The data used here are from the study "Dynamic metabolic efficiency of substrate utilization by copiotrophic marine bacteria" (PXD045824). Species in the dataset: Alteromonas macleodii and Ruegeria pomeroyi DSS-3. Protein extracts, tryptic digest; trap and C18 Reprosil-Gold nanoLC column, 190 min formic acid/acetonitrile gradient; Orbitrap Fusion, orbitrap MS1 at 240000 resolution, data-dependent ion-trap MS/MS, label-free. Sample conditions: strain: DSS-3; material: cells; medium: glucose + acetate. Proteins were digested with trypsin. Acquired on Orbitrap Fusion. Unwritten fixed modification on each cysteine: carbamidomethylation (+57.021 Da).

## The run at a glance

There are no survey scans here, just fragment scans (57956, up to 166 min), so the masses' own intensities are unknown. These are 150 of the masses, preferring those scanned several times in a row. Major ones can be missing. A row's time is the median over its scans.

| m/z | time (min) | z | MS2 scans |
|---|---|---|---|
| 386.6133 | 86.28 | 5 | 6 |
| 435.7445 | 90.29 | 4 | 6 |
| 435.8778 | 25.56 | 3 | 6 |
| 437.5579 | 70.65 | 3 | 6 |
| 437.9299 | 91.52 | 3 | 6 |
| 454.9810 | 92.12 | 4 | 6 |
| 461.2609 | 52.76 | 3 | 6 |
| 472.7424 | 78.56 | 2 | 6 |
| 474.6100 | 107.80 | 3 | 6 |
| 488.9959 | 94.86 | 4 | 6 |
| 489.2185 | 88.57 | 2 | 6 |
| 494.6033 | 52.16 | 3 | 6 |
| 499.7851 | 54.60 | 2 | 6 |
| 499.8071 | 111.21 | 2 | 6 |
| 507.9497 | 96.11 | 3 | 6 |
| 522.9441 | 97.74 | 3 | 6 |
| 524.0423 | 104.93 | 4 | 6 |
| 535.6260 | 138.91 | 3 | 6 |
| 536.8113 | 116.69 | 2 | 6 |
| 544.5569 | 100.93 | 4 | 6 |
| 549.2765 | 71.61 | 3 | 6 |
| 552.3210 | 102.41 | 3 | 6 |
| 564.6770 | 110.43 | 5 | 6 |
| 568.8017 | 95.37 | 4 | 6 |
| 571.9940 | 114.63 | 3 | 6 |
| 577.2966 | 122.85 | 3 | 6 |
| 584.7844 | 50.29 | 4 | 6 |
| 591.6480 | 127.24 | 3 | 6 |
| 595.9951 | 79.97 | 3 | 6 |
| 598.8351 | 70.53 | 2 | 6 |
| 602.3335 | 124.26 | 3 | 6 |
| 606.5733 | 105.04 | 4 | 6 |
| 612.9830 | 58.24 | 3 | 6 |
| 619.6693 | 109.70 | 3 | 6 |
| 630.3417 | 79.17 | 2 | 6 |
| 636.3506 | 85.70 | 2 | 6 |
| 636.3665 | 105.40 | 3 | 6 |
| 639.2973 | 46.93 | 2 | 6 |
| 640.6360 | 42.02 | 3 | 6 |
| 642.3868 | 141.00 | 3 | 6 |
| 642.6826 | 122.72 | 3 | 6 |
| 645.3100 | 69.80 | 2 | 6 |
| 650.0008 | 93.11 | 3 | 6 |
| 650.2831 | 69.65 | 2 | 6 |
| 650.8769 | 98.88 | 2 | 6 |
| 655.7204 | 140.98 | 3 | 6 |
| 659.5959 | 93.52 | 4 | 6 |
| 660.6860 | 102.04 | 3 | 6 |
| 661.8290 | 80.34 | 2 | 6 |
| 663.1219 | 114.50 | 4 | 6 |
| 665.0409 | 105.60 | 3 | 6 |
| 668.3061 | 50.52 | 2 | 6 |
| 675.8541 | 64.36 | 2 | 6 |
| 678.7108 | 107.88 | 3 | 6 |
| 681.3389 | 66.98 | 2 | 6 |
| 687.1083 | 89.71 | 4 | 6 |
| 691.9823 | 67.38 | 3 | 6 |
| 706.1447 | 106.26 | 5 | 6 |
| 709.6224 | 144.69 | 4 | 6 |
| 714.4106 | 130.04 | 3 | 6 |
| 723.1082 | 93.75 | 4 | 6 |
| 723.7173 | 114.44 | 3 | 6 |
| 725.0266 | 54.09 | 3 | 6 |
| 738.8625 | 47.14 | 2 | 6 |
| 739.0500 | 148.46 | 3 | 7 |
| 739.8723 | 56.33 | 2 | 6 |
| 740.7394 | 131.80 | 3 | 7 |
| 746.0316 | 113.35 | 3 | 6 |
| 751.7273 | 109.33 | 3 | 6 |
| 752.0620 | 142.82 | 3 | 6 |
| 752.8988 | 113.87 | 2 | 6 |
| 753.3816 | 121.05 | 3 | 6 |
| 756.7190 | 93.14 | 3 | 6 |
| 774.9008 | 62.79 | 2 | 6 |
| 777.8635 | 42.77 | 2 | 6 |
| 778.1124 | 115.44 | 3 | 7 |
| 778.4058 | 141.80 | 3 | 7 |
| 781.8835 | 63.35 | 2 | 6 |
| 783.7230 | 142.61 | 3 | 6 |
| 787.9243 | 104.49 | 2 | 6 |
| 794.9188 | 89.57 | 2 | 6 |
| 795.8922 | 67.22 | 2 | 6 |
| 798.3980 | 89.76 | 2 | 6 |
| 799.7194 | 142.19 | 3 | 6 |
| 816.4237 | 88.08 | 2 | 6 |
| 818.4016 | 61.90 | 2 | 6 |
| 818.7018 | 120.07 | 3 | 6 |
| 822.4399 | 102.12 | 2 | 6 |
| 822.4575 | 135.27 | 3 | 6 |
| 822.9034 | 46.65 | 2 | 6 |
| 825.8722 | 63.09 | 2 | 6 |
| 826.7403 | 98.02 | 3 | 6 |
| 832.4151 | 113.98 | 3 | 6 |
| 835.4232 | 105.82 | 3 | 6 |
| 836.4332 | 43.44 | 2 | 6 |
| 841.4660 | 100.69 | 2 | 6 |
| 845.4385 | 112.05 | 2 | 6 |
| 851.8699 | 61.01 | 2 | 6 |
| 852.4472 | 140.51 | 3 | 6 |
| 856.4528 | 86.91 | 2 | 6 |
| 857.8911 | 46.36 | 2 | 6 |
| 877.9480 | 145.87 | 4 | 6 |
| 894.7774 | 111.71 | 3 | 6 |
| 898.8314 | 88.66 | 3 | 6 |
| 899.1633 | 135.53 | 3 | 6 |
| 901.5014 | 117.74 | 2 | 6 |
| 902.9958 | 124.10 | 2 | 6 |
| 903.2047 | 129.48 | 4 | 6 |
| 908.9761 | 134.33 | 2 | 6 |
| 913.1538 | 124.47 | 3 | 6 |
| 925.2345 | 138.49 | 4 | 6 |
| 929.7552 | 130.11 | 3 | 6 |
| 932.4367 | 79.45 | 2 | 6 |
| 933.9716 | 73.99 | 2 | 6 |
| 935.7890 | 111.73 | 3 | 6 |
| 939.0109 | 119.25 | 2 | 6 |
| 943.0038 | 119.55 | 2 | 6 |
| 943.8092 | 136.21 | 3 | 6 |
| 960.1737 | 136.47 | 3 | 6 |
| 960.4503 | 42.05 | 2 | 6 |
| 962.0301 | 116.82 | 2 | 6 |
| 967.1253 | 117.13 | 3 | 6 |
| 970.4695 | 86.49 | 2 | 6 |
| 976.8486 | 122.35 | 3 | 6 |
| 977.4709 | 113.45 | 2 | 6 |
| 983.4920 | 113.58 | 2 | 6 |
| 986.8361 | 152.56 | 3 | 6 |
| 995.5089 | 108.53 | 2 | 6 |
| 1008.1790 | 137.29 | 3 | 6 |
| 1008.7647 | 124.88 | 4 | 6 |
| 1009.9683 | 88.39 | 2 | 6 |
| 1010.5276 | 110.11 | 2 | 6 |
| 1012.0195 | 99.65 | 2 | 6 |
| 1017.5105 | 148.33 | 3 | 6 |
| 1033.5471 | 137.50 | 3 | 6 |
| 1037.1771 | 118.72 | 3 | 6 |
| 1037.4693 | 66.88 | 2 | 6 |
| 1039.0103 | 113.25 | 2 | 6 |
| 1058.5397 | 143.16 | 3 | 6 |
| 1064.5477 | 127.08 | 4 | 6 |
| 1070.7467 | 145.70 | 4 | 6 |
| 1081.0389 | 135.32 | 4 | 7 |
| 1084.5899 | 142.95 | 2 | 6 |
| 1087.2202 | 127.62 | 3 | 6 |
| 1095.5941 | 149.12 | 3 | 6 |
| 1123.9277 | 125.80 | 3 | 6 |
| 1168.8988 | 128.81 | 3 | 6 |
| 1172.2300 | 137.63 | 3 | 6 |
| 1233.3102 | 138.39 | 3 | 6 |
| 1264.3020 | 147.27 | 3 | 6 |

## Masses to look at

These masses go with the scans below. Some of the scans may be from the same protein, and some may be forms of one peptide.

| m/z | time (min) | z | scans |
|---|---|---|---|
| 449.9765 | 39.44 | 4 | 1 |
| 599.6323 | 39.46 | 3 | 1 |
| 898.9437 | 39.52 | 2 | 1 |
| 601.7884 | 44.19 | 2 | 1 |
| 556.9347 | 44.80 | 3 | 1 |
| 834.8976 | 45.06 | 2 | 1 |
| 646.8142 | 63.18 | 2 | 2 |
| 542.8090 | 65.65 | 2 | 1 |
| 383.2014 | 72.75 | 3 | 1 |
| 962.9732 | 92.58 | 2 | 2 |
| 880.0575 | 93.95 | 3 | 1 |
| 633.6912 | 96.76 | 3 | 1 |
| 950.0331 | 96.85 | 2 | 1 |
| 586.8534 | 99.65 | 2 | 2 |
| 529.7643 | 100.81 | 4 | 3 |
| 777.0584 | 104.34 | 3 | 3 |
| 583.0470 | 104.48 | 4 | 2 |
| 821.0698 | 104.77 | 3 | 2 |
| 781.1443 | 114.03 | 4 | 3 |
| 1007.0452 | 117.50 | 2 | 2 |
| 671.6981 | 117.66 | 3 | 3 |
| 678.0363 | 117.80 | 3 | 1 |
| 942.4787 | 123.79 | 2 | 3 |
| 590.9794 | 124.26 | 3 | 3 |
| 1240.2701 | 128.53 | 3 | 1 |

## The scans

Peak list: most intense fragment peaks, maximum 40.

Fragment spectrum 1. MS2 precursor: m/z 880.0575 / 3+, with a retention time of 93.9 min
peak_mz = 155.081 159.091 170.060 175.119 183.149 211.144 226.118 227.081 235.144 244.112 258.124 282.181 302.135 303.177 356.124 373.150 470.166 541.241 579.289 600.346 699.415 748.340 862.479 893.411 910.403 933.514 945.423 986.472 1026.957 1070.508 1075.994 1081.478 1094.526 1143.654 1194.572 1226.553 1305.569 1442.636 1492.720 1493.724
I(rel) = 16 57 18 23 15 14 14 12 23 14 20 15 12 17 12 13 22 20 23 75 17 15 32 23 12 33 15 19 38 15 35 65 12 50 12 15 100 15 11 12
What each peak is: 159.09 = immonium W | 175.12 = y1 | 303.18 = y2 | 373.15 = b3 | 470.17 = b4-NH3 | 579.29 = y4 | 893.41 = y7 | 945.42 = y16^2 | 1026.96 = y17^2 | 1226.55 = y21^2 | 1305.57 = y11 | 1442.64 = y12
Assignment: WGENVYATQFHPEADAQDFEQR
Confidence in the match: 99%
From: Glutamine amidotransferase, class-I (SPO1071, Q5LUI3)
Apparently also in the isolation window: AWEKPHQENLTGTPLAYVPAGSLR, charge 3, m/z 879.12; its peaks: 258.12 = b2 | 600.35 = y6 | 699.42 = y7 | 862.48 = y8 | 933.51 = y9 | 1143.65 = y11 | 1492.72 = b13

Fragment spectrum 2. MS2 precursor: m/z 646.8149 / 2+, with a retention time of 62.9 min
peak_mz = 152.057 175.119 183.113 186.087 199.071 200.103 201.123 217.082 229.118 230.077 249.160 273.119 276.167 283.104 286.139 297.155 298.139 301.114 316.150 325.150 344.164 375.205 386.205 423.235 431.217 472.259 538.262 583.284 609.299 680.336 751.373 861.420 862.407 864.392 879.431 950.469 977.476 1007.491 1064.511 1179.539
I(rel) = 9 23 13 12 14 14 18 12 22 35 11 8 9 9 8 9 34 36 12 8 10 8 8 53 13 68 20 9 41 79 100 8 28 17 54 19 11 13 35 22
What each peak is: 175.12 = y1 | 186.09 = int(GGA) | 200.10 = int(AQ) | 201.12 = a2 | 229.12 = b2 | 230.08 = int(DGG) | 276.17 = y2 | 286.14 = b3 | 301.11 = int(DGGA) | 325.15 = b4-H2O | 423.24 = y3 | 431.22 = y8-H2O^2 | 538.26 = y4 | 609.30 = y5 | 680.34 = y6 | 751.37 = y7 | 861.42 = y8-H2O | 862.41 = y8-NH3 | 879.43 = y8 | 950.47 = y9 | 1007.49 = y10 | 1064.51 = y11 | 1179.54 = y12
Assignment: LDGGAQAAADFTR
Confidence in the match: 99%
From: Aminopeptidase N (pepN, Q5LPK7)

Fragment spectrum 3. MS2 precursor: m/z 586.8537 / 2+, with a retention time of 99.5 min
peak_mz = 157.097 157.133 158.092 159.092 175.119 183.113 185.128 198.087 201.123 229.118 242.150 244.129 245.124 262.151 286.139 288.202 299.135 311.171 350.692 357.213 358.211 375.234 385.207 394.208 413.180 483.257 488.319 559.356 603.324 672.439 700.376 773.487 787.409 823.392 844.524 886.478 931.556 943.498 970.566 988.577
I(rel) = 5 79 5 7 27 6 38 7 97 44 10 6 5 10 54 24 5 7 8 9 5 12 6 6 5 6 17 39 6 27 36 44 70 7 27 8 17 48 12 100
What each peak is: 157.13 = a2 | 158.09 = y1-NH3 | 175.12 = y1 | 183.11 = int(LS-H2O) | 185.13 = b2 | 201.12 = int(LS) | 242.15 = b3 | 245.12 = y2-NH3 | 262.15 = y2 | 311.17 = b4-H2O | 357.21 = int(ATLA) | 358.21 = y3-NH3 | 375.23 = y3 | 483.26 = b6-H2O | 488.32 = y4 | 559.36 = y5 | 672.44 = y6 | 773.49 = y7 | 844.52 = y8 | 931.56 = y9 | 970.57 = y10-H2O | 988.58 = y10
Assignment: ALGSATLALLSR
Confidence in the match: 99%
From: Aminopeptidase N (pepN, Q5LPK7)
Apparently also in the isolation window: DLGVSPWEIR, charge 2, m/z 586.31; its peaks: 229.12 = b2 | 286.14 = b3 | 288.20 = y2 | 385.21 = b4 | 603.32 = y4 | 700.38 = y5 | 787.41 = y6 | 886.48 = y7 | 943.50 = y8

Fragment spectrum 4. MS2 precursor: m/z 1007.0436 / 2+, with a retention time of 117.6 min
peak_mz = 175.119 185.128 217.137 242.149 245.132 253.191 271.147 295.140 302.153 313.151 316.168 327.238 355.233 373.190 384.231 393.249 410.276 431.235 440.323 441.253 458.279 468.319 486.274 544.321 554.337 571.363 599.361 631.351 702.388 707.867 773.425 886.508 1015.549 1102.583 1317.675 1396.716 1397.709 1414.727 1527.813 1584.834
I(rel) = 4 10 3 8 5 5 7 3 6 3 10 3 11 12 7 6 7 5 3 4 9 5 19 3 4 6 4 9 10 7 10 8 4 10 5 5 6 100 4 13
What each peak is: 175.12 = y1 | 185.13 = b2 | 217.14 = int(LM-CO) | 242.15 = int(LQ) | 245.13 = int(LM) | 295.14 = int(PSQ-H2O) | 302.15 = int(MLG) | 313.15 = int(PSQ) | 316.17 = b3 | 431.24 = y3 | 458.28 = a5 | 486.27 = b5 | 544.32 = y4 | 571.36 = a6 | 599.36 = b6 | 631.35 = y5 | 702.39 = y6 | 707.87 = y13^2 | 773.43 = y7 | 886.51 = y8 | 1015.55 = y9 | 1102.58 = y10 | 1317.68 = y12 | 1396.72 = y13-H2O | 1397.71 = y13-NH3 | 1414.73 = y13 | 1527.81 = y14 | 1584.83 = y15
Assignment: ALMLGLPSQSELAASLQQR
Confidence in the match: 99%
From: Aminopeptidase N (pepN, Q5LPK7)

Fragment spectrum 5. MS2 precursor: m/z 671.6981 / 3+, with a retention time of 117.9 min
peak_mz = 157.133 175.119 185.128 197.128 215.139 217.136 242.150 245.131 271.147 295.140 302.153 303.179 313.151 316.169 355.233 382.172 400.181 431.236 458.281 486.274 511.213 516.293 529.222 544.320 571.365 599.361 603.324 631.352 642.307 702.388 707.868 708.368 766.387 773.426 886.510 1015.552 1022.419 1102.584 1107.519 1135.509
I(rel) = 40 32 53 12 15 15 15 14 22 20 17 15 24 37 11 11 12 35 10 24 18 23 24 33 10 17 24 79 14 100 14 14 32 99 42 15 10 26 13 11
Same neutral mass as scan 4, in a different charge state and at about the same time. Recurring here: that scan's y4, y5, y6, y7, y8, y9, y10 and y13^2.
What each peak is: 157.13 = a2 | 175.12 = y1 | 185.13 = b2 | 217.14 = int(LM-CO) | 242.15 = int(LQ) | 245.13 = int(LM) | 295.14 = int(PSQ-H2O) | 302.15 = int(MLG) | 303.18 = y2 | 313.15 = int(PSQ) | 316.17 = b3 | 400.18 = int(PSQS) | 431.24 = y3 | 458.28 = a5 | 486.27 = b5 | 529.22 = int(PSQSE) | 544.32 = y4 | 571.37 = a6 | 599.36 = b6 | 631.35 = y5 | 642.31 = int(PSQSEL) | 702.39 = y6 | 707.87 = y13^2 | 708.37 = y13^2+i | 773.43 = y7 | 886.51 = y8 | 1015.55 = y9 | 1102.58 = y10
Assignment: ALMLGLPSQSELAASLQQR
Confidence in the match: 99%
From: Aminopeptidase N (pepN, Q5LPK7)

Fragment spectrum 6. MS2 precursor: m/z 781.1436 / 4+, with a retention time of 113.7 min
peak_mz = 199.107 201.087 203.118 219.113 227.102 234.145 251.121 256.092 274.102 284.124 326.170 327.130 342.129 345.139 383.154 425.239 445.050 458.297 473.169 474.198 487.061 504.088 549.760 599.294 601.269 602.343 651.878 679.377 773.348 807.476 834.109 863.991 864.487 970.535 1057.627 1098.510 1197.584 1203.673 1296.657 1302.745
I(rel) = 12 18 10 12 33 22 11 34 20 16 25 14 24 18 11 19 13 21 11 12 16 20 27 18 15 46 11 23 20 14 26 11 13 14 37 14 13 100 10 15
What each peak is: 199.11 = int(PE-CO) | 201.09 = int(EA) | 219.11 = int(AF) | 227.10 = int(PE) | 234.15 = y2 | 256.09 = b3-H2O | 274.10 = b3 | 284.12 = int(PDA) | 326.17 = int(PEV) | 327.13 = b4-H2O | 342.13 = int(PED) | 345.14 = b4 | 425.24 = int(PEVV) | 473.17 = int(MPED) | 474.20 = b5-H2O | 601.27 = int(PEDMK) | 602.34 = y12^2 | 651.88 = y13^2 | 679.38 = y7 | 807.48 = y8 | 863.99 = y17^2 | 864.49 = y17^2+i | 1203.67 = y12 | 1302.75 = y13
Assignment: GSEAFMPEDMKTAPEVVVPDALKGAAFVSK
Confidence in the match: 90%
From: Putrescine-binding periplasmic protein (potD, Q5LT08)

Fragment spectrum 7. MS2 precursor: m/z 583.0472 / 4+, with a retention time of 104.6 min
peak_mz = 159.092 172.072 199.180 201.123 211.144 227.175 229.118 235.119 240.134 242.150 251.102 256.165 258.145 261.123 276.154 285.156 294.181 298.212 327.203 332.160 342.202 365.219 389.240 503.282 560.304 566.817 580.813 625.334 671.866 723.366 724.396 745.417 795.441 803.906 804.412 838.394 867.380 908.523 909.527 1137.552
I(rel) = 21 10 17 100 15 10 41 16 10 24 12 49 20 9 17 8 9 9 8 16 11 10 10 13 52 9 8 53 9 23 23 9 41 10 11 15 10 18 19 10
What each peak is: 159.09 = immonium W | 172.07 = int(GN) | 199.18 = int(IL-CO) | 201.12 = a2 | 227.18 = int(IL) | 229.12 = b2 | 235.12 = int(PH) | 242.15 = int(LQ) | 258.15 = y2-H2O | 276.15 = y2 | 285.16 = int(GNI) | 342.20 = b3 | 389.24 = y3 | 503.28 = y4 | 560.30 = y5 | 580.81 = b10^2 | 671.87 = b12-H2O^2 | 723.37 = y6 | 803.91 = b14^2 | 804.41 = b14^2+i | 838.39 = y7
Assignment: DILQAAKPHWLSMDYGNIEK
Confidence in the match: 90%
From: Putrescine-binding periplasmic protein (potD, Q5LT08)
Apparently also in the isolation window: AALLAVPYAFK, charge 2, m/z 582.34; its peaks: 256.17 = b3 | 294.18 = y2 | 365.22 = y3 | 625.33 = y5 | 795.44 = y7 | 908.52 = y8

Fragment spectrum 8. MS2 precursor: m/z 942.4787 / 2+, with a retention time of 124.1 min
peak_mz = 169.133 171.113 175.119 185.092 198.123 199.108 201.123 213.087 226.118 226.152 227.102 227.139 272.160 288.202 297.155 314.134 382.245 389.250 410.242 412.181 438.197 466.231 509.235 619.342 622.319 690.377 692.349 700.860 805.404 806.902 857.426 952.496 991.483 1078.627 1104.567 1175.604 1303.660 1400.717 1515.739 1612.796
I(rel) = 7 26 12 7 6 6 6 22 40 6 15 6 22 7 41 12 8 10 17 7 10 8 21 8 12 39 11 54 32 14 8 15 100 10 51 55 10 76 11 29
What each peak is: 171.11 = b2 | 175.12 = y1 | 185.09 = int(PD-CO) | 198.12 = int(PQ-CO) | 199.11 = int(TP) | 213.09 = int(PD) | 226.12 = int(PQ) | 272.16 = b3 | 288.20 = y2 | 297.16 = int(PQA) | 314.13 = int(TPD) | 389.25 = y3 | 410.24 = int(PQAI) | 412.18 = int(DPQA) | 438.20 = int(PDPQ) | 466.23 = b5-H2O | 509.24 = int(PDPQA) | 619.34 = y5 | 622.32 = int(PDPQAI) | 690.38 = y6 | 692.35 = y12-NH3^2 | 700.86 = y12^2 | 805.40 = y7 | 806.90 = y14^2 | 857.43 = y15^2 | 991.48 = y8 | 1104.57 = y9 | 1175.60 = y10 | 1303.66 = y11 | 1400.72 = y12 | 1515.74 = y13 | 1612.80 = y14
Assignment: GLTPDPQAIWDATETLR
Confidence in the match: 99%
From: Aminopeptidase N (pepN, Q5LPK7)

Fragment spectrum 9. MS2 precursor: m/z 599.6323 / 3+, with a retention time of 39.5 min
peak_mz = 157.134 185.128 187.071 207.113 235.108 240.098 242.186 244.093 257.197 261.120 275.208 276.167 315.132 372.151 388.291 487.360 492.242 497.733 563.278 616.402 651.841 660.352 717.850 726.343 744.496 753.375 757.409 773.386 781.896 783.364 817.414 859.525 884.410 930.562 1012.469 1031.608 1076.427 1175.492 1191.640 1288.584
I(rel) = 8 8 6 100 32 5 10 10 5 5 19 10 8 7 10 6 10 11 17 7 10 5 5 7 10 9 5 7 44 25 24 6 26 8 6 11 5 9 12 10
What each peak is: 187.07 = int(GE) | 207.11 = a2 | 235.11 = b2 | 242.19 = int(LK) | 244.09 = int(GGE) | 257.20 = y2-H2O | 275.21 = y2 | 315.13 = int(GEQ) | 372.15 = int(GGEQ) | 388.29 = y3 | 487.36 = y4 | 616.40 = y5 | 651.84 = y11-NH3^2 | 660.35 = y11^2 | 744.50 = y6 | 773.39 = y14-NH3^2 | 781.90 = y14^2 | 817.41 = y15^2 | 859.53 = y7 | 930.56 = y8 | 1031.61 = y9 | 1191.64 = y10
Assignment: YAGGEQCTADKEVLKK
Confidence in the match: 99%
From: Putrescine-binding periplasmic protein (potD, Q5LT08)
Apparently also in the isolation window: LAQTGYASETR, charge 2, m/z 598.80; its peaks: 185.13 = b2 | 276.17 = y2 | 492.24 = y4 | 563.28 = y5 | 726.34 = y6 | 783.36 = y7 | 884.41 = y8 | 1012.47 = y9

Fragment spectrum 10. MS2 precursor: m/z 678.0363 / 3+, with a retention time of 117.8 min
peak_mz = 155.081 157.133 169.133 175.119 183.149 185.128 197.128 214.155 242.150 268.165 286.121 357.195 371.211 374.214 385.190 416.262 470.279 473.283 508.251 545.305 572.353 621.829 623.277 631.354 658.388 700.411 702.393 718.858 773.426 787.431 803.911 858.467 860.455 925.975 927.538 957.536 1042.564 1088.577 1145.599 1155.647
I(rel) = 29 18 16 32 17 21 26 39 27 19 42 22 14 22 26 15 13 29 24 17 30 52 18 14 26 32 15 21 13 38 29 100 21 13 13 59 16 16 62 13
What each peak is: 157.13 = a2 | 175.12 = y1 | 185.13 = b2 | 268.17 = b3-CH4SO | 631.35 = y5 | 702.39 = y6 | 773.43 = y7
Assignment: ALM(ox)LGLPSQSELAASLQQR via the M+3 peak
Confidence in the match: 75%
Not ruled out: other [25%]
From: Aminopeptidase N (pepN, Q5LPK7), if the peptide is right

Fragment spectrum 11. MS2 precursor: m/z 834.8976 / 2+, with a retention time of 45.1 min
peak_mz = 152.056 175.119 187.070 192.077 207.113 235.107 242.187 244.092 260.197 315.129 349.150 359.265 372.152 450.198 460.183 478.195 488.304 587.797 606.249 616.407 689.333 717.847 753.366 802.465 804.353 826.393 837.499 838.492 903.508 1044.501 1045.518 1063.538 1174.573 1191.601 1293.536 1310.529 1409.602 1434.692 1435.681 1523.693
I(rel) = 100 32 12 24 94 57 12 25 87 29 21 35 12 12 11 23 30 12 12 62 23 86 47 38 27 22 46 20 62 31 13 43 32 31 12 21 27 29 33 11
Relative to scan 9, this peptide measures about 128.09 Da lighter. Shared peaks include that scan's b2. Shifted by that mass: that scan's y3 to 260.20 (y2 here), y4 to 359.27 (y3 here), y5 to 488.30 (y4 here), y6 to 616.41 (y5 here), y8 to 802.47 (y7 here).
What each peak is: 187.07 = int(GE) | 207.11 = a2 | 235.11 = b2 | 242.19 = y2-H2O | 244.09 = int(GGE) | 260.20 = y2 | 315.13 = int(GEQ) | 349.15 = b4 | 359.27 = y3 | 372.15 = int(GGEQ) | 450.20 = a5 | 460.18 = b5-H2O | 478.20 = b5 | 488.30 = y4 | 587.80 = y10-NH3^2 | 606.25 = b6 | 616.41 = y5 | 689.33 = y12^2 | 717.85 = y13^2 | 753.37 = y14^2 | 802.47 = y7 | 826.39 = parent-NH3^2 | 903.51 = y8 | 1045.52 = y9-H2O | 1063.54 = y9 | 1174.57 = y10-NH3 | 1191.60 = y10 | 1310.53 = b12 | 1409.60 = b13 | 1434.69 = y13
Assignment: YAGGEQCTADKEVLK
Confidence in the match: 99%
From: Putrescine-binding periplasmic protein (potD, Q5LT08)

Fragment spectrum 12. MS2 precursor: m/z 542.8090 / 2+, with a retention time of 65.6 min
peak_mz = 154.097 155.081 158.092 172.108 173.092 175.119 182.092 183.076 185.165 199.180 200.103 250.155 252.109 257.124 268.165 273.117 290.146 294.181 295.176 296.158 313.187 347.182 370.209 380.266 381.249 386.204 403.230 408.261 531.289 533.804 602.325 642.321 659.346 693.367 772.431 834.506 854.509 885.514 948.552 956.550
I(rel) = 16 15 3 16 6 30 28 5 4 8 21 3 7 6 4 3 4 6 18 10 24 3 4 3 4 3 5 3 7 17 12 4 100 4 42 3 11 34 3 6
What each peak is: 158.09 = y1-NH3 | 172.11 = a2 | 175.12 = y1 | 182.09 = b2-H2O | 183.08 = b2-NH3 | 200.10 = b2 | 257.12 = int(GAQ) | 273.12 = y2-NH3 | 290.15 = y2 | 295.18 = b3-H2O | 296.16 = b3-NH3 | 313.19 = b3 | 370.21 = int(IGAQ) | 386.20 = y3-NH3 | 403.23 = y3 | 408.26 = b4-H2O | 531.29 = y4 | 533.80 = parent-H2O^2 | 602.33 = y5 | 642.32 = y6-NH3 | 659.35 = y6 | 772.43 = y7 | 885.51 = y8 | 956.55 = y9
Assignment: QALIGAQLDR
Confidence in the match: 99%
From: Aminopeptidase N (pepN, Q5LPK7)

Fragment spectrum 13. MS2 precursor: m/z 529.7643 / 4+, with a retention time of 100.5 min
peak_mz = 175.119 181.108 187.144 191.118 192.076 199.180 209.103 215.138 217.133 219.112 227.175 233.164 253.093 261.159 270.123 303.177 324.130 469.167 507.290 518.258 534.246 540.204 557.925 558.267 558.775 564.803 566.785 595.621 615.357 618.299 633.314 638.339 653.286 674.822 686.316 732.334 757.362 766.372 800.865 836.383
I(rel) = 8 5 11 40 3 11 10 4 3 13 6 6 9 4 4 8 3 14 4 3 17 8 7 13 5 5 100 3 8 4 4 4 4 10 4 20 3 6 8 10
What each peak is: 175.12 = y1 | 181.11 = int(AH-CO) | 191.12 = a2 | 199.18 = int(LL-CO) | 209.10 = int(AH) | 219.11 = b2 | 227.18 = int(LL) | 233.16 = int(FL-CO) | 253.09 = int(HD) | 261.16 = int(FL) | 303.18 = y3 | 324.13 = int(AHD) | 469.17 = int(HDTD) | 518.26 = y8^2 | 534.25 = y13^3 | 557.93 = y14^3 | 558.27 = y9-NH3^2 | 566.79 = y9^2 | 595.62 = y15^3 | 618.30 = y5 | 633.31 = y16^3 | 674.82 = y11^2 | 732.33 = y12^2 | 800.87 = y13^2 | 836.38 = y14^2
Assignment: AFLLAHDTDPFNRWEAGR
Confidence in the match: 99%
From: Aminopeptidase N (pepN, Q5LPK7)

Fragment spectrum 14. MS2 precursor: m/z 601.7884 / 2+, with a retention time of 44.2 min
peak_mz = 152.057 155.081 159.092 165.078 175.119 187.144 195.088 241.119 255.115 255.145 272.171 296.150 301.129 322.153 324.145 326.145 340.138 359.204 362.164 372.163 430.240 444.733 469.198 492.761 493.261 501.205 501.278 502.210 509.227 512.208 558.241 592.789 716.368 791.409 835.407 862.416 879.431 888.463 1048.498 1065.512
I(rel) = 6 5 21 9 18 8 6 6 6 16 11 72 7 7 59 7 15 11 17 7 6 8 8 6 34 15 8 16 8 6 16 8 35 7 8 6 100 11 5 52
What each peak is: 159.09 = immonium W | 175.12 = y1 | 255.15 = y2-NH3 | 272.17 = y2 | 296.15 = a2 | 324.15 = b2 | 430.24 = y4 | 469.20 = b3-H2O | 501.28 = y5 | 592.79 = parent-H2O^2 | 716.37 = y7 | 879.43 = y8 | 1065.51 = y9
Assignment: HWYSQAGTPR
Confidence in the match: 99%
From: Aminopeptidase N (pepN, Q5LPK7)

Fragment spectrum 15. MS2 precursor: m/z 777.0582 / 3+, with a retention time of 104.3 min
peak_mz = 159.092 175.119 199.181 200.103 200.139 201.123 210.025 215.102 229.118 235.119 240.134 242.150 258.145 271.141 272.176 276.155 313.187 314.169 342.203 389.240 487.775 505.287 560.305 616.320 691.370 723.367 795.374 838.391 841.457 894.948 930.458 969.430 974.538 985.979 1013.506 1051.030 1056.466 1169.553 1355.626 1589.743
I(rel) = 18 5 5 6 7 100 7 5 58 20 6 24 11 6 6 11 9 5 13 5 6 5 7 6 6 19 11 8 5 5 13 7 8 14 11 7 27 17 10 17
Same neutral mass as scan 7, in a different charge state and at about the same time. Recurring here: that scan's b2, b3, y2, y3, y5, y6 and y7.
What each peak is: 159.09 = immonium W | 200.10 = int(QA) | 200.14 = int(AK) | 201.12 = a2 | 229.12 = b2 | 235.12 = int(PH) | 242.15 = int(LQ) | 258.15 = y2-H2O | 271.14 = int(QAA) | 276.16 = y2 | 313.19 = int(LQA) | 342.20 = b3 | 389.24 = y3 | 487.78 = b9^2 | 560.31 = y5 | 723.37 = y6 | 795.37 = y13^2 | 838.39 = y7 | 894.95 = y15^2 | 930.46 = y16^2 | 969.43 = y8 | 974.54 = b9 | 985.98 = y17-NH3^2 | 1051.03 = y18^2 | 1056.47 = y9 | 1169.55 = y10 | 1355.63 = y11 | 1589.74 = y13
Assignment: DILQAAKPHWLSMDYGNIEK
Confidence in the match: 99%
From: Putrescine-binding periplasmic protein (potD, Q5LT08)

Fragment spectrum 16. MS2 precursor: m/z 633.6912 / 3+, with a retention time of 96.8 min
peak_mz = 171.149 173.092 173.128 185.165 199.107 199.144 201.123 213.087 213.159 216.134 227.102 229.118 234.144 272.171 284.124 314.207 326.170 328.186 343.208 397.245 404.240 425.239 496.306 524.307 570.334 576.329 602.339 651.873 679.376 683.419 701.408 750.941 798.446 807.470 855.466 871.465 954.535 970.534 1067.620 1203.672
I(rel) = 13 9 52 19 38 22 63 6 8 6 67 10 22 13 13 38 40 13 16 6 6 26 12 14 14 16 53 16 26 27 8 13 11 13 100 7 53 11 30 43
Against scan 6, this peptide measures about 1222.49 Da lighter. The peaks in common include that scan's y2, y7, y8, y12, y12^2 and y13^2.
What each peak is: 173.09 = b2 | 216.13 = y2-H2O | 234.14 = y2 | 284.12 = int(PDA) | 326.17 = int(PEV) | 328.19 = int(EVV) | 404.24 = y8^2 | 425.24 = int(PEVV) | 524.31 = int(PEVVV) | 576.33 = y17^3 | 602.34 = y12^2 | 651.87 = y13^2 | 679.38 = y7 | 701.41 = y14^2 | 750.94 = y15^2 | 807.47 = y8 | 1203.67 = y12
Assignment: TAPEVVVPDALKGAAFVSK
Confidence in the match: 99%
From: Putrescine-binding periplasmic protein (potD, Q5LT08)
Apparently also in the isolation window: SILVGDLNIAPR, charge 2, m/z 634.37; its peaks: 201.12 = b2 | 272.17 = y2 | 314.21 = b3 | 343.21 = y3 | 570.33 = y5 | 683.42 = y6 | 798.45 = y7 | 855.47 = y8 | 954.54 = y9 | 1067.62 = y10

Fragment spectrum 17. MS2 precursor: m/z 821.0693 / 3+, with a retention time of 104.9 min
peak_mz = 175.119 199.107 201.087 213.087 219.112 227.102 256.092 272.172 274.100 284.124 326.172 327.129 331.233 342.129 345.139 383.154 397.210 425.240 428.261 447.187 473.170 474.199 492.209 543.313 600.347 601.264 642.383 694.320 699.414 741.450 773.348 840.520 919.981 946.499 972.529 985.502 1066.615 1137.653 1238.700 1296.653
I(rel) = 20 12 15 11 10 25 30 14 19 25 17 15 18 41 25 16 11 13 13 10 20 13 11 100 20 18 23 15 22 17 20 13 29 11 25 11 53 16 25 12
Against scan 6, this peptide measures about 660.36 Da lighter. The peaks in common include that scan's b3 and b4. Moved by the same mass: scan 6's y12 to 543.31 (y5 here), y13 to 642.38 (y6 here).
What each peak is: 199.11 = int(PE-CO) | 201.09 = int(EA) | 213.09 = int(PD) | 219.11 = int(AF) | 227.10 = int(PE) | 256.09 = b3-H2O | 274.10 = b3 | 284.12 = int(PDA) | 326.17 = int(PEV) | 327.13 = b4-H2O | 331.23 = y3 | 342.13 = int(PED) | 345.14 = b4 | 397.21 = int(APEV) | 425.24 = int(PEVV) | 473.17 = int(MPED) | 474.20 = b5-H2O | 492.21 = b5 | 543.31 = y5 | 601.26 = int(PEDMK) | 642.38 = y6 | 741.45 = y7 | 840.52 = y8 | 919.98 = y17^2 | 985.50 = y18^2 | 1066.62 = y10 | 1137.65 = y11 | 1238.70 = y12
Assignment: GSEAFMPEDMKTAPEVVVPDALK
Confidence in the match: 99%
From: Putrescine-binding periplasmic protein (potD, Q5LT08)
Apparently also in the isolation window: LKGTQSYADIAGADVCIVTAGVPR, charge 3, m/z 821.43; its peaks: 175.12 = y1 | 272.17 = y2 | 428.26 = y4 | 600.35 = y6 | 699.41 = y7 | 972.53 = y9

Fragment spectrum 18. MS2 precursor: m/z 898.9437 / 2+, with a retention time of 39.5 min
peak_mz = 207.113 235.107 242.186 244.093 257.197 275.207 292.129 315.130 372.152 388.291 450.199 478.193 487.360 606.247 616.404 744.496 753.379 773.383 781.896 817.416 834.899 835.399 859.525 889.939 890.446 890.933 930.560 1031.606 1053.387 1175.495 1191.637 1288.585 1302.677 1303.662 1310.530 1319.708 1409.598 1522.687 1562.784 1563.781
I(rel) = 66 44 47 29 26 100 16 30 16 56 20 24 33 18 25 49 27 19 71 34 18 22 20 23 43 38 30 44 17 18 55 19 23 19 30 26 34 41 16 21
Same neutral mass as scan 9, at another charge and at about the same time. Recurring here: that scan's y5, y6, y7, y8, y9, y10, y14^2 and y15^2.
What each peak is: 207.11 = a2 | 235.11 = b2 | 242.19 = int(LK) | 244.09 = int(GGE) | 257.20 = y2-H2O | 275.21 = y2 | 292.13 = b3 | 315.13 = int(GEQ) | 372.15 = int(GGEQ) | 388.29 = y3 | 450.20 = a5 | 478.19 = b5 | 487.36 = y4 | 606.25 = b6 | 616.40 = y5 | 744.50 = y6 | 753.38 = y13^2 | 773.38 = y14-NH3^2 | 781.90 = y14^2 | 817.42 = y15^2 | 859.53 = y7 | 889.94 = parent-H2O^2 | 890.45 = parent-H2O^2+i | 930.56 = y8 | 1031.61 = y9 | 1053.39 = b10 | 1191.64 = y10 | 1302.68 = y11-NH3 | 1310.53 = b12 | 1319.71 = y11 | 1409.60 = b13 | 1522.69 = b14 | 1562.78 = y14 | 1563.78 = y14+i
Assignment: YAGGEQCTADKEVLKK
Confidence in the match: 99%
From: Putrescine-binding periplasmic protein (potD, Q5LT08)

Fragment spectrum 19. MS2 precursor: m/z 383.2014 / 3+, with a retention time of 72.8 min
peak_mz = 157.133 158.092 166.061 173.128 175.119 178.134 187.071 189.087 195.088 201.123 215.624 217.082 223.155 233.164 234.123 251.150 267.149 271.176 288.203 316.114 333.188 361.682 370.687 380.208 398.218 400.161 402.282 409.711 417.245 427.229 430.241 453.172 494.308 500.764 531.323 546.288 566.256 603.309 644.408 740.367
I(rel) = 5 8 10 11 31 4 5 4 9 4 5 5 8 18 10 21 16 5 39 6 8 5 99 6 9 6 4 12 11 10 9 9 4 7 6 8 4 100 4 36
What each peak is: 158.09 = y1-NH3 | 175.12 = y1 | 187.07 = int(GE) | 195.09 = int(HG) | 223.16 = int(LH-CO) | 251.15 = int(LH) | 267.15 = a2 | 271.18 = y2-NH3 | 288.20 = y2 | 316.11 = int(GEE) | 361.68 = y6-H2O^2 | 370.69 = y6^2 | 398.22 = int(FLH) | 417.25 = y3 | 427.23 = y7^2 | 453.17 = int(HGEE) | 500.76 = y8^2 | 546.29 = y4 | 603.31 = y5 | 740.37 = y6
Assignment: FFLHGEELR
Confidence in the match: 99%
From: Aminopeptidase N (pepN, Q5LPK7)

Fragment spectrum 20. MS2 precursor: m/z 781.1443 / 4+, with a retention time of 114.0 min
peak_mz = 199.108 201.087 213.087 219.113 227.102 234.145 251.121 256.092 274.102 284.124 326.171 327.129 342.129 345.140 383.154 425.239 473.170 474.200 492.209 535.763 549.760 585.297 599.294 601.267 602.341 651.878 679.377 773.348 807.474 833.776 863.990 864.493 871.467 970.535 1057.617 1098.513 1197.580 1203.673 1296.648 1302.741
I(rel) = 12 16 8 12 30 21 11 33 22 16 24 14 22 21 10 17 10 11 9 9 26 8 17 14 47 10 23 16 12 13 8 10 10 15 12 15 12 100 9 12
The same precursor as scan 6 and at about the same time. The peaks in common include scan 6's y2, y7, y8, y12, y12^2, y13, y13^2 and y17^2.
What each peak is: 199.11 = int(PE-CO) | 201.09 = int(EA) | 213.09 = int(PD) | 219.11 = int(AF) | 227.10 = int(PE) | 234.15 = y2 | 256.09 = b3-H2O | 274.10 = b3 | 284.12 = int(PDA) | 326.17 = int(PEV) | 327.13 = b4-H2O | 342.13 = int(PED) | 345.14 = b4 | 425.24 = int(PEVV) | 473.17 = int(MPED) | 474.20 = b5-H2O | 492.21 = b5 | 601.27 = int(PEDMK) | 602.34 = y12^2 | 651.88 = y13^2 | 679.38 = y7 | 807.47 = y8 | 833.78 = y24^3 | 863.99 = y17^2 | 864.49 = y17^2+i | 1203.67 = y12 | 1302.74 = y13
Assignment: GSEAFMPEDMKTAPEVVVPDALKGAAFVSK
Confidence in the match: 90%
From: Putrescine-binding periplasmic protein (potD, Q5LT08)

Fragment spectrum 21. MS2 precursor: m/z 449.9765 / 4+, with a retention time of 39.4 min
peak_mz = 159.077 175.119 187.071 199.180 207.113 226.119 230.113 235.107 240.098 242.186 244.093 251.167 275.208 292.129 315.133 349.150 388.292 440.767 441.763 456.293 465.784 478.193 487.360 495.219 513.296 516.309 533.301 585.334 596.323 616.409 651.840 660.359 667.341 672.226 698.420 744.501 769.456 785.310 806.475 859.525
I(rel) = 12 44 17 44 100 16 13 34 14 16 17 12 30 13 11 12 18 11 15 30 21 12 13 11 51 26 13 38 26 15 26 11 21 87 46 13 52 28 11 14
The same neutral mass as scan 9, in a different charge state and at about the same time. Shared peaks include that scan's b2, y2, y3, y4, y5, y6, y7 and y11^2.
What each peak is: 207.11 = a2 | 235.11 = b2 | 244.09 = int(GGE) | 275.21 = y2 | 292.13 = b3 | 349.15 = b4 | 388.29 = y3 | 465.78 = y8^2 | 478.19 = b5 | 487.36 = y4 | 516.31 = y9^2 | 596.32 = y10^2 | 616.41 = y5 | 651.84 = y11-NH3^2 | 660.36 = y11^2 | 744.50 = y6 | 859.53 = y7
Assignment: YAGGEQCTADKEVLKK
Confidence in the match: 99%
From: Putrescine-binding periplasmic protein (potD, Q5LT08)

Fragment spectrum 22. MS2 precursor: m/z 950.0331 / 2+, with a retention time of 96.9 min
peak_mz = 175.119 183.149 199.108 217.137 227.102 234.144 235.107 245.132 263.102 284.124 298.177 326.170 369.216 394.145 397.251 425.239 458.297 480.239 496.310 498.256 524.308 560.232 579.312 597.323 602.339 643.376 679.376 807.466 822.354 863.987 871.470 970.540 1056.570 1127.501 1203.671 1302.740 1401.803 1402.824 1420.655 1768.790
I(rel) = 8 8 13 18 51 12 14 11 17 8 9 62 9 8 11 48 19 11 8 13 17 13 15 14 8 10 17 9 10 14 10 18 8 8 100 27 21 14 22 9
The same neutral mass as scan 16, in a different charge state and at about the same time. Recurring here: scan 16's y2, y7, y8, y12 and y12^2.
What each peak is: 234.14 = y2 | 284.12 = int(PDA) | 326.17 = int(PEV) | 425.24 = int(PEVV) | 480.24 = b5-H2O | 498.26 = b5 | 524.31 = int(PEVVV) | 579.31 = b6-H2O | 597.32 = b6 | 602.34 = y12^2 | 679.38 = y7 | 807.47 = y8 | 863.99 = y17^2 | 1203.67 = y12 | 1302.74 = y13 | 1401.80 = y14
Assignment: TAPEVVVPDALKGAAFVSK
Confidence in the match: 90%
From: Putrescine-binding periplasmic protein (potD, Q5LT08)

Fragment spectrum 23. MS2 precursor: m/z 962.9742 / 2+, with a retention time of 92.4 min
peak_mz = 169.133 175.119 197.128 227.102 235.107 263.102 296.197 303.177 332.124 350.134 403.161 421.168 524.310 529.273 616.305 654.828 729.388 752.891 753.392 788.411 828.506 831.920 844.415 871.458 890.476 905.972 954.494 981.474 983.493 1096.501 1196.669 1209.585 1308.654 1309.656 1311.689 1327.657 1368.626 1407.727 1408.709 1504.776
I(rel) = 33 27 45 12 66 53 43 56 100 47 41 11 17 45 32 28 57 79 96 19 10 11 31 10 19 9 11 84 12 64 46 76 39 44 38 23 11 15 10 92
What each peak is: 169.13 = int(PV-CO) | 175.12 = y1 | 197.13 = int(PV) | 227.10 = int(PE) | 235.11 = a2 | 263.10 = b2 | 296.20 = int(PVV) | 303.18 = y2 | 332.12 = b3-H2O | 350.13 = b3 | 403.16 = b4-H2O | 421.17 = b4 | 524.31 = int(PVVLD) | 529.27 = y4 | 616.31 = y5 | 654.83 = y11^2 | 729.39 = y6 | 752.89 = y13^2 | 753.39 = y13^2+i | 788.41 = y14^2 | 831.92 = y15^2 | 844.42 = y7 | 981.47 = y8 | 1096.50 = y9 | 1209.59 = y10 | 1308.65 = y11 | 1309.66 = y11+i | 1407.73 = y12 | 1504.78 = y13
Assignment: DFSAPVVLDHDLSPEQR
Confidence in the match: 99%
From: Aminopeptidase N (pepN, Q5LPK7)

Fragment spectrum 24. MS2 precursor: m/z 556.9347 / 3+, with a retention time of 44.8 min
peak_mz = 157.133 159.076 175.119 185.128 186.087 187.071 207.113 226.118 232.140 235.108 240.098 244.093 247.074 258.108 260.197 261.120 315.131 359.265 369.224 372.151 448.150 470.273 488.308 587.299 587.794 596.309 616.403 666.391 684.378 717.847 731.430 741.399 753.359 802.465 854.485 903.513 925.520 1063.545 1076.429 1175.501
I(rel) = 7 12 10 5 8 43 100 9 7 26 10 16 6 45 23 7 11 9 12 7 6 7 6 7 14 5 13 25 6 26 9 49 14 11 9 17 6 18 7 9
The same neutral mass as scan 11, in a different charge state and at about the same time. The peaks in common include that scan's y2, y3, y4, y5, y7, y8, y9 and y13^2.
What each peak is: 159.08 = int(GE-CO) | 186.09 = int(AGG) | 187.07 = int(GE) | 207.11 = a2 | 235.11 = b2 | 240.10 = int(EQ-H2O) | 244.09 = int(GGE) | 258.11 = int(EQ) | 260.20 = y2 | 315.13 = int(GEQ) | 359.27 = y3 | 372.15 = int(GGEQ) | 448.15 = int(CTAD) | 488.31 = y4 | 587.30 = y10-H2O^2 | 587.79 = y10-NH3^2 | 596.31 = y10^2 | 616.40 = y5 | 717.85 = y13^2 | 731.43 = y6 | 802.47 = y7 | 903.51 = y8 | 1063.55 = y9
Assignment: YAGGEQCTADKEVLK
Confidence in the match: 99%
From: Putrescine-binding periplasmic protein (potD, Q5LT08)

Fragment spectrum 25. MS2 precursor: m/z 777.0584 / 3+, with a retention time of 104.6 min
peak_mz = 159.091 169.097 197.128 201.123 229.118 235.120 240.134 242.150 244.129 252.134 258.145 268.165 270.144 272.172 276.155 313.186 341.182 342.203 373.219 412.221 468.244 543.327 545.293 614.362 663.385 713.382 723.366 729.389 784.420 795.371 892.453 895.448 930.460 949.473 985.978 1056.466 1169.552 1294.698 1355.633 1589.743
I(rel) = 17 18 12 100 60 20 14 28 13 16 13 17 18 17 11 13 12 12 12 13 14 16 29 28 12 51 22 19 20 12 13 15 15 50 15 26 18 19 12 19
Same precursor as scan 15 and at about the same time. Shared peaks include that scan's y2, y6, y9, y10, y11, y13, y13^2 and y16^2.
What each peak is: 159.09 = immonium W | 201.12 = a2 | 229.12 = b2 | 235.12 = int(PH) | 242.15 = int(LQ) | 258.15 = y2-H2O | 276.16 = y2 | 313.19 = int(LQA) | 342.20 = b3 | 723.37 = y6 | 795.37 = y13^2 | 930.46 = y16^2 | 985.98 = y17-NH3^2 | 1056.47 = y9 | 1169.55 = y10 | 1355.63 = y11 | 1589.74 = y13
Assignment: DILQAAKPHWLSMDYGNIEK
Confidence in the match: 90%
From: Putrescine-binding periplasmic protein (potD, Q5LT08)
Apparently also in the isolation window: GFGTVGAQASPAGYLGYDAGLTPR, charge 3, m/z 776.05; its peaks: 272.17 = y2 | 373.22 = y3 | 543.33 = y5 | 614.36 = y6 | 729.39 = y7 | 892.45 = y8 | 949.47 = y9

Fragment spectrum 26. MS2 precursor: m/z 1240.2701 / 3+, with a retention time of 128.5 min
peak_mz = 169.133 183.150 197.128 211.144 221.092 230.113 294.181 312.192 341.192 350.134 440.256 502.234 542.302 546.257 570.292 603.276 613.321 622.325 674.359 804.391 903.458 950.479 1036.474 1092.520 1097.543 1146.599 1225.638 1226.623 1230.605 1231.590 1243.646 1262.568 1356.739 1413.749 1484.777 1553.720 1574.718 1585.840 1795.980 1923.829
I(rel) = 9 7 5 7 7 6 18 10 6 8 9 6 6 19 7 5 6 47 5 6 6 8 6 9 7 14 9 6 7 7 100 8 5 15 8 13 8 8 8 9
What each peak is: 169.13 = int(PV-CO) | 183.15 = int(PL-CO) | 197.13 = int(PV) | 211.14 = int(PL) | 221.09 = b2 | 230.11 = int(GAT) | 294.18 = int(PPV) | 312.19 = int(PLT) | 341.19 = y3 | 350.13 = b3 | 440.26 = y4 | 546.26 = b5 | 570.29 = int(PPVFE) | 603.28 = b6 | 613.32 = y11-H2O^2 | 622.33 = y11^2 | 674.36 = y6 | 950.48 = y8 | 1146.60 = y10 | 1225.64 = y11-H2O | 1226.62 = y11-NH3 | 1243.65 = y11 | 1262.57 = b12 | 1356.74 = y12 | 1413.75 = y13 | 1484.78 = y14 | 1585.84 = y15 | 1795.98 = y17 | 1923.83 = b19
Assignment: YGEPVGPSTCTLTESGATDPLTAGLPPVFEAYVGHK
Confidence in the match: 90%
From: Glutamine amidotransferase, class-I (SPO1071, Q5LUI3)

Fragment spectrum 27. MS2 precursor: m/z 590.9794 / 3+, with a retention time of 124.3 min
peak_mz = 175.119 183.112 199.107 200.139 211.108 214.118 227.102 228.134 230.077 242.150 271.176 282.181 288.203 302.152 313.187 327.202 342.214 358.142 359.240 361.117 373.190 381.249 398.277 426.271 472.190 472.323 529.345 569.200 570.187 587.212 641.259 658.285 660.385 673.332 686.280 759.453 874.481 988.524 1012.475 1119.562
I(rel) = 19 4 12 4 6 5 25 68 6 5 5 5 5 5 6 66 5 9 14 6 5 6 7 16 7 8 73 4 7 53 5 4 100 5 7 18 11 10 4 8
What each peak is: 175.12 = y1 | 199.11 = int(PE-CO) | 200.14 = a2 | 211.11 = b2-NH3 | 214.12 = int(NV) | 227.10 = int(PE) | 228.13 = b2 | 230.08 = int(ND) | 242.15 = int(GLA) | 271.18 = y2-NH3 | 288.20 = y2 | 302.15 = int(MGL) | 313.19 = int(NVV) | 327.20 = b3 | 342.21 = y3-NH3 | 358.14 = int(PEM) | 359.24 = y3 | 361.12 = int(MND) | 373.19 = int(MGLA) | 398.28 = a4 | 426.27 = b4 | 472.32 = y4 | 529.35 = y5 | 587.21 = int(PEMND) | 660.39 = y6 | 673.33 = y12^2 | 686.28 = int(PEMNDV) | 759.45 = y7 | 874.48 = y8 | 988.52 = y9 | 1012.48 = b9 | 1119.56 = y10
Assignment: INVVPEMNDVMGLAIR
Confidence in the match: 99%
From: Putrescine-binding periplasmic protein (potD, Q5LT08)

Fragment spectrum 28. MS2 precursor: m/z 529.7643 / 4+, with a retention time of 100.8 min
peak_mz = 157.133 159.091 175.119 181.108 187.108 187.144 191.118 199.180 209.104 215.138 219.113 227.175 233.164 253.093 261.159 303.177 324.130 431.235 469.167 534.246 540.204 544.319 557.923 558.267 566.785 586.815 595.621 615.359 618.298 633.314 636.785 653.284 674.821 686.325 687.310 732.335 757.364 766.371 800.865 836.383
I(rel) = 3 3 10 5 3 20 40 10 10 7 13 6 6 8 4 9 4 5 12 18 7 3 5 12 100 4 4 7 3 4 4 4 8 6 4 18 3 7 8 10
Same precursor as scan 13 and at about the same time. Shared peaks include scan 13's y11^2, y12^2, y13^2, y13^3, y14^2, y14^3, y15^3 and y16^3.
What each peak is: 159.09 = immonium W | 175.12 = y1 | 181.11 = int(AH-CO) | 191.12 = a2 | 199.18 = int(LL-CO) | 209.10 = int(AH) | 219.11 = b2 | 227.18 = int(LL) | 233.16 = int(FL-CO) | 253.09 = int(HD) | 261.16 = int(FL) | 303.18 = y3 | 324.13 = int(AHD) | 469.17 = int(HDTD) | 534.25 = y13^3 | 557.92 = y14^3 | 558.27 = y9-NH3^2 | 566.79 = y9^2 | 595.62 = y15^3 | 618.30 = y5 | 633.31 = y16^3 | 674.82 = y11^2 | 732.34 = y12^2 | 800.87 = y13^2 | 836.38 = y14^2
Assignment: AFLLAHDTDPFNRWEAGR
Confidence in the match: 99%
From: Aminopeptidase N (pepN, Q5LPK7)

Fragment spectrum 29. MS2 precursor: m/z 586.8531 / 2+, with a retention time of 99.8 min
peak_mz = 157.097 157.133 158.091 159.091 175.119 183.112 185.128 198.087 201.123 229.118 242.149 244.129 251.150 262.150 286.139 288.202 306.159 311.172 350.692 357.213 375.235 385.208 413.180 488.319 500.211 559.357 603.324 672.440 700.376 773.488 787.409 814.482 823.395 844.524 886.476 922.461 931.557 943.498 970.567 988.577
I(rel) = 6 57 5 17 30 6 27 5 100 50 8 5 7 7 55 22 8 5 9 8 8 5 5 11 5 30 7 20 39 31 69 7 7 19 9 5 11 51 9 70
The same precursor as scan 3 and at about the same time. Shared peaks include scan 3's y3, y4, y5, y6, y7, y8, y9 and y10.
What each peak is: 157.13 = a2 | 158.09 = y1-NH3 | 175.12 = y1 | 183.11 = int(LS-H2O) | 185.13 = b2 | 201.12 = int(LS) | 242.15 = b3 | 262.15 = y2 | 311.17 = b4-H2O | 357.21 = int(ATLA) | 375.24 = y3 | 488.32 = y4 | 559.36 = y5 | 672.44 = y6 | 773.49 = y7 | 844.52 = y8 | 931.56 = y9 | 970.57 = y10-H2O | 988.58 = y10
Assignment: ALGSATLALLSR
Confidence in the match: 99%
From: Aminopeptidase N (pepN, Q5LPK7)
Apparently also in the isolation window: DLGVSPWEIR, charge 2, m/z 586.31; its peaks: 229.12 = b2 | 286.14 = b3 | 288.20 = y2 | 385.21 = b4 | 603.32 = y4 | 700.38 = y5 | 787.41 = y6 | 886.48 = y7 | 943.50 = y8

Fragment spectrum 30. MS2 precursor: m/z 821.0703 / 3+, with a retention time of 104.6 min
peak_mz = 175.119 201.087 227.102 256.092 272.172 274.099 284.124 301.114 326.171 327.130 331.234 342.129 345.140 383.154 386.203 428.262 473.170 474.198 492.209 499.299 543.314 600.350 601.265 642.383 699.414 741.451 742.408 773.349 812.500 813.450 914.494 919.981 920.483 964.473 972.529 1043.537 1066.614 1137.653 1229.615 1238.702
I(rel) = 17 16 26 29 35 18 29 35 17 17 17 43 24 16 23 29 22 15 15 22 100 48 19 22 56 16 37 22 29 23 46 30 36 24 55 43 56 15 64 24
Same precursor as scan 17 and at about the same time. The peaks in common include scan 17's y3, y5, y6, y7, y10, y11, y12 and y17^2.
What each peak is: 256.09 = b3-H2O | 284.12 = int(PDA) | 326.17 = int(PEV) | 327.13 = b4-H2O | 331.23 = y3 | 342.13 = int(PED) | 345.14 = b4 | 473.17 = int(MPED) | 474.20 = b5-H2O | 492.21 = b5 | 543.31 = y5 | 601.27 = int(PEDMK) | 642.38 = y6 | 741.45 = y7 | 919.98 = y17^2 | 920.48 = y17^2+i | 1066.61 = y10 | 1137.65 = y11 | 1238.70 = y12
Assignment: GSEAFMPEDMKTAPEVVVPDALK
Confidence in the match: 99%
From: Putrescine-binding periplasmic protein (potD, Q5LT08)
Apparently also in the isolation window: LKGTQSYADIAGADVCIVTAGVPR, charge 3, m/z 821.43; its peaks: 175.12 = y1 | 272.17 = y2 | 428.26 = y4 | 499.30 = y5 | 600.35 = y6 | 699.41 = y7 | 812.50 = y8 | 964.47 = b9 | 972.53 = y9

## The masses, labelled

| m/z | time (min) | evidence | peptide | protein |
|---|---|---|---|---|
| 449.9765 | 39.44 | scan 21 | YAGGEQCTADKEVLKK | potD |
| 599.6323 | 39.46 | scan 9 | YAGGEQCTADKEVLKK | potD |
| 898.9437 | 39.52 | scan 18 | YAGGEQCTADKEVLKK | potD |
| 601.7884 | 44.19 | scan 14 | HWYSQAGTPR | pepN |
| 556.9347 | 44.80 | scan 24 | YAGGEQCTADKEVLK | potD |
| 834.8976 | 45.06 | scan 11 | YAGGEQCTADKEVLK | potD |
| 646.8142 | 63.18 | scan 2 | LDGGAQAAADFTR | pepN |
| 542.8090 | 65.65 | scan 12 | QALIGAQLDR | pepN |
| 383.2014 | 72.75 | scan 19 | FFLHGEELR | pepN |
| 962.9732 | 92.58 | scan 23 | DFSAPVVLDHDLSPEQR | pepN |
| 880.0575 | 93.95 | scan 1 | WGENVYATQFHPEADAQDFEQR | Glutamine amidotransferase, class-I (Q5LUI3) |
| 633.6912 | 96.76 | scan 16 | TAPEVVVPDALKGAAFVSK | potD |
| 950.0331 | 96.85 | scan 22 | TAPEVVVPDALKGAAFVSK | potD |
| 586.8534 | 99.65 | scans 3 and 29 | ALGSATLALLSR | pepN |
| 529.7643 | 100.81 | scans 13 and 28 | AFLLAHDTDPFNRWEAGR | pepN |
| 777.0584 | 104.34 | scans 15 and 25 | DILQAAKPHWLSMDYGNIEK | potD |
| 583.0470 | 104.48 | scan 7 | DILQAAKPHWLSMDYGNIEK | potD |
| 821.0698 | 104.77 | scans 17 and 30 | GSEAFMPEDMKTAPEVVVPDALK | potD |
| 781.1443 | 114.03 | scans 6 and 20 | GSEAFMPEDMKTAPEVVVPDALKGAAFVSK | potD |
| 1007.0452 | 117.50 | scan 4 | ALMLGLPSQSELAASLQQR | pepN |
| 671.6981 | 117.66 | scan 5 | ALMLGLPSQSELAASLQQR | pepN |
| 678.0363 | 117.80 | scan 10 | ALM(ox)LGLPSQSELAASLQQR via the M+3 peak (uncertain) | pepN, if the peptide is right |
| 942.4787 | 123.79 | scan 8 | GLTPDPQAIWDATETLR | pepN |
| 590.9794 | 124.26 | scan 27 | INVVPEMNDVMGLAIR | potD |
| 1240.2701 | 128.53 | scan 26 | YGEPVGPSTCTLTESGATDPLTAGLPPVFEAYVGHK | Glutamine amidotransferase, class-I (Q5LUI3) |

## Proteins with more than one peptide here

- Scans 1 and 26: 2 peptides of Glutamine amidotransferase, class-I (SPO1071, Q5LUI3). These scans cover residues 120-155 and 181-202 of its 244 residues.
- Scans 2, 3, 4, 5, 8, 12, 13, 14, 19, 23, 28 and 29: 9 peptides of Aminopeptidase N (pepN, Q5LPK7). These scans cover residues 54-62, 431-440, 519-553, 593-628, 663-687 and 820-829 of its 850 residues. Scan 10 may belong here too.
- Scans 6, 7, 9, 11, 15, 16, 17, 18, 20, 21, 22, 24, 25, 27 and 30: 7 peptides of Putrescine-binding periplasmic protein (potD, Q5LT08). These scans cover residues 156-187, 190-209 and 291-320 of its 339 residues.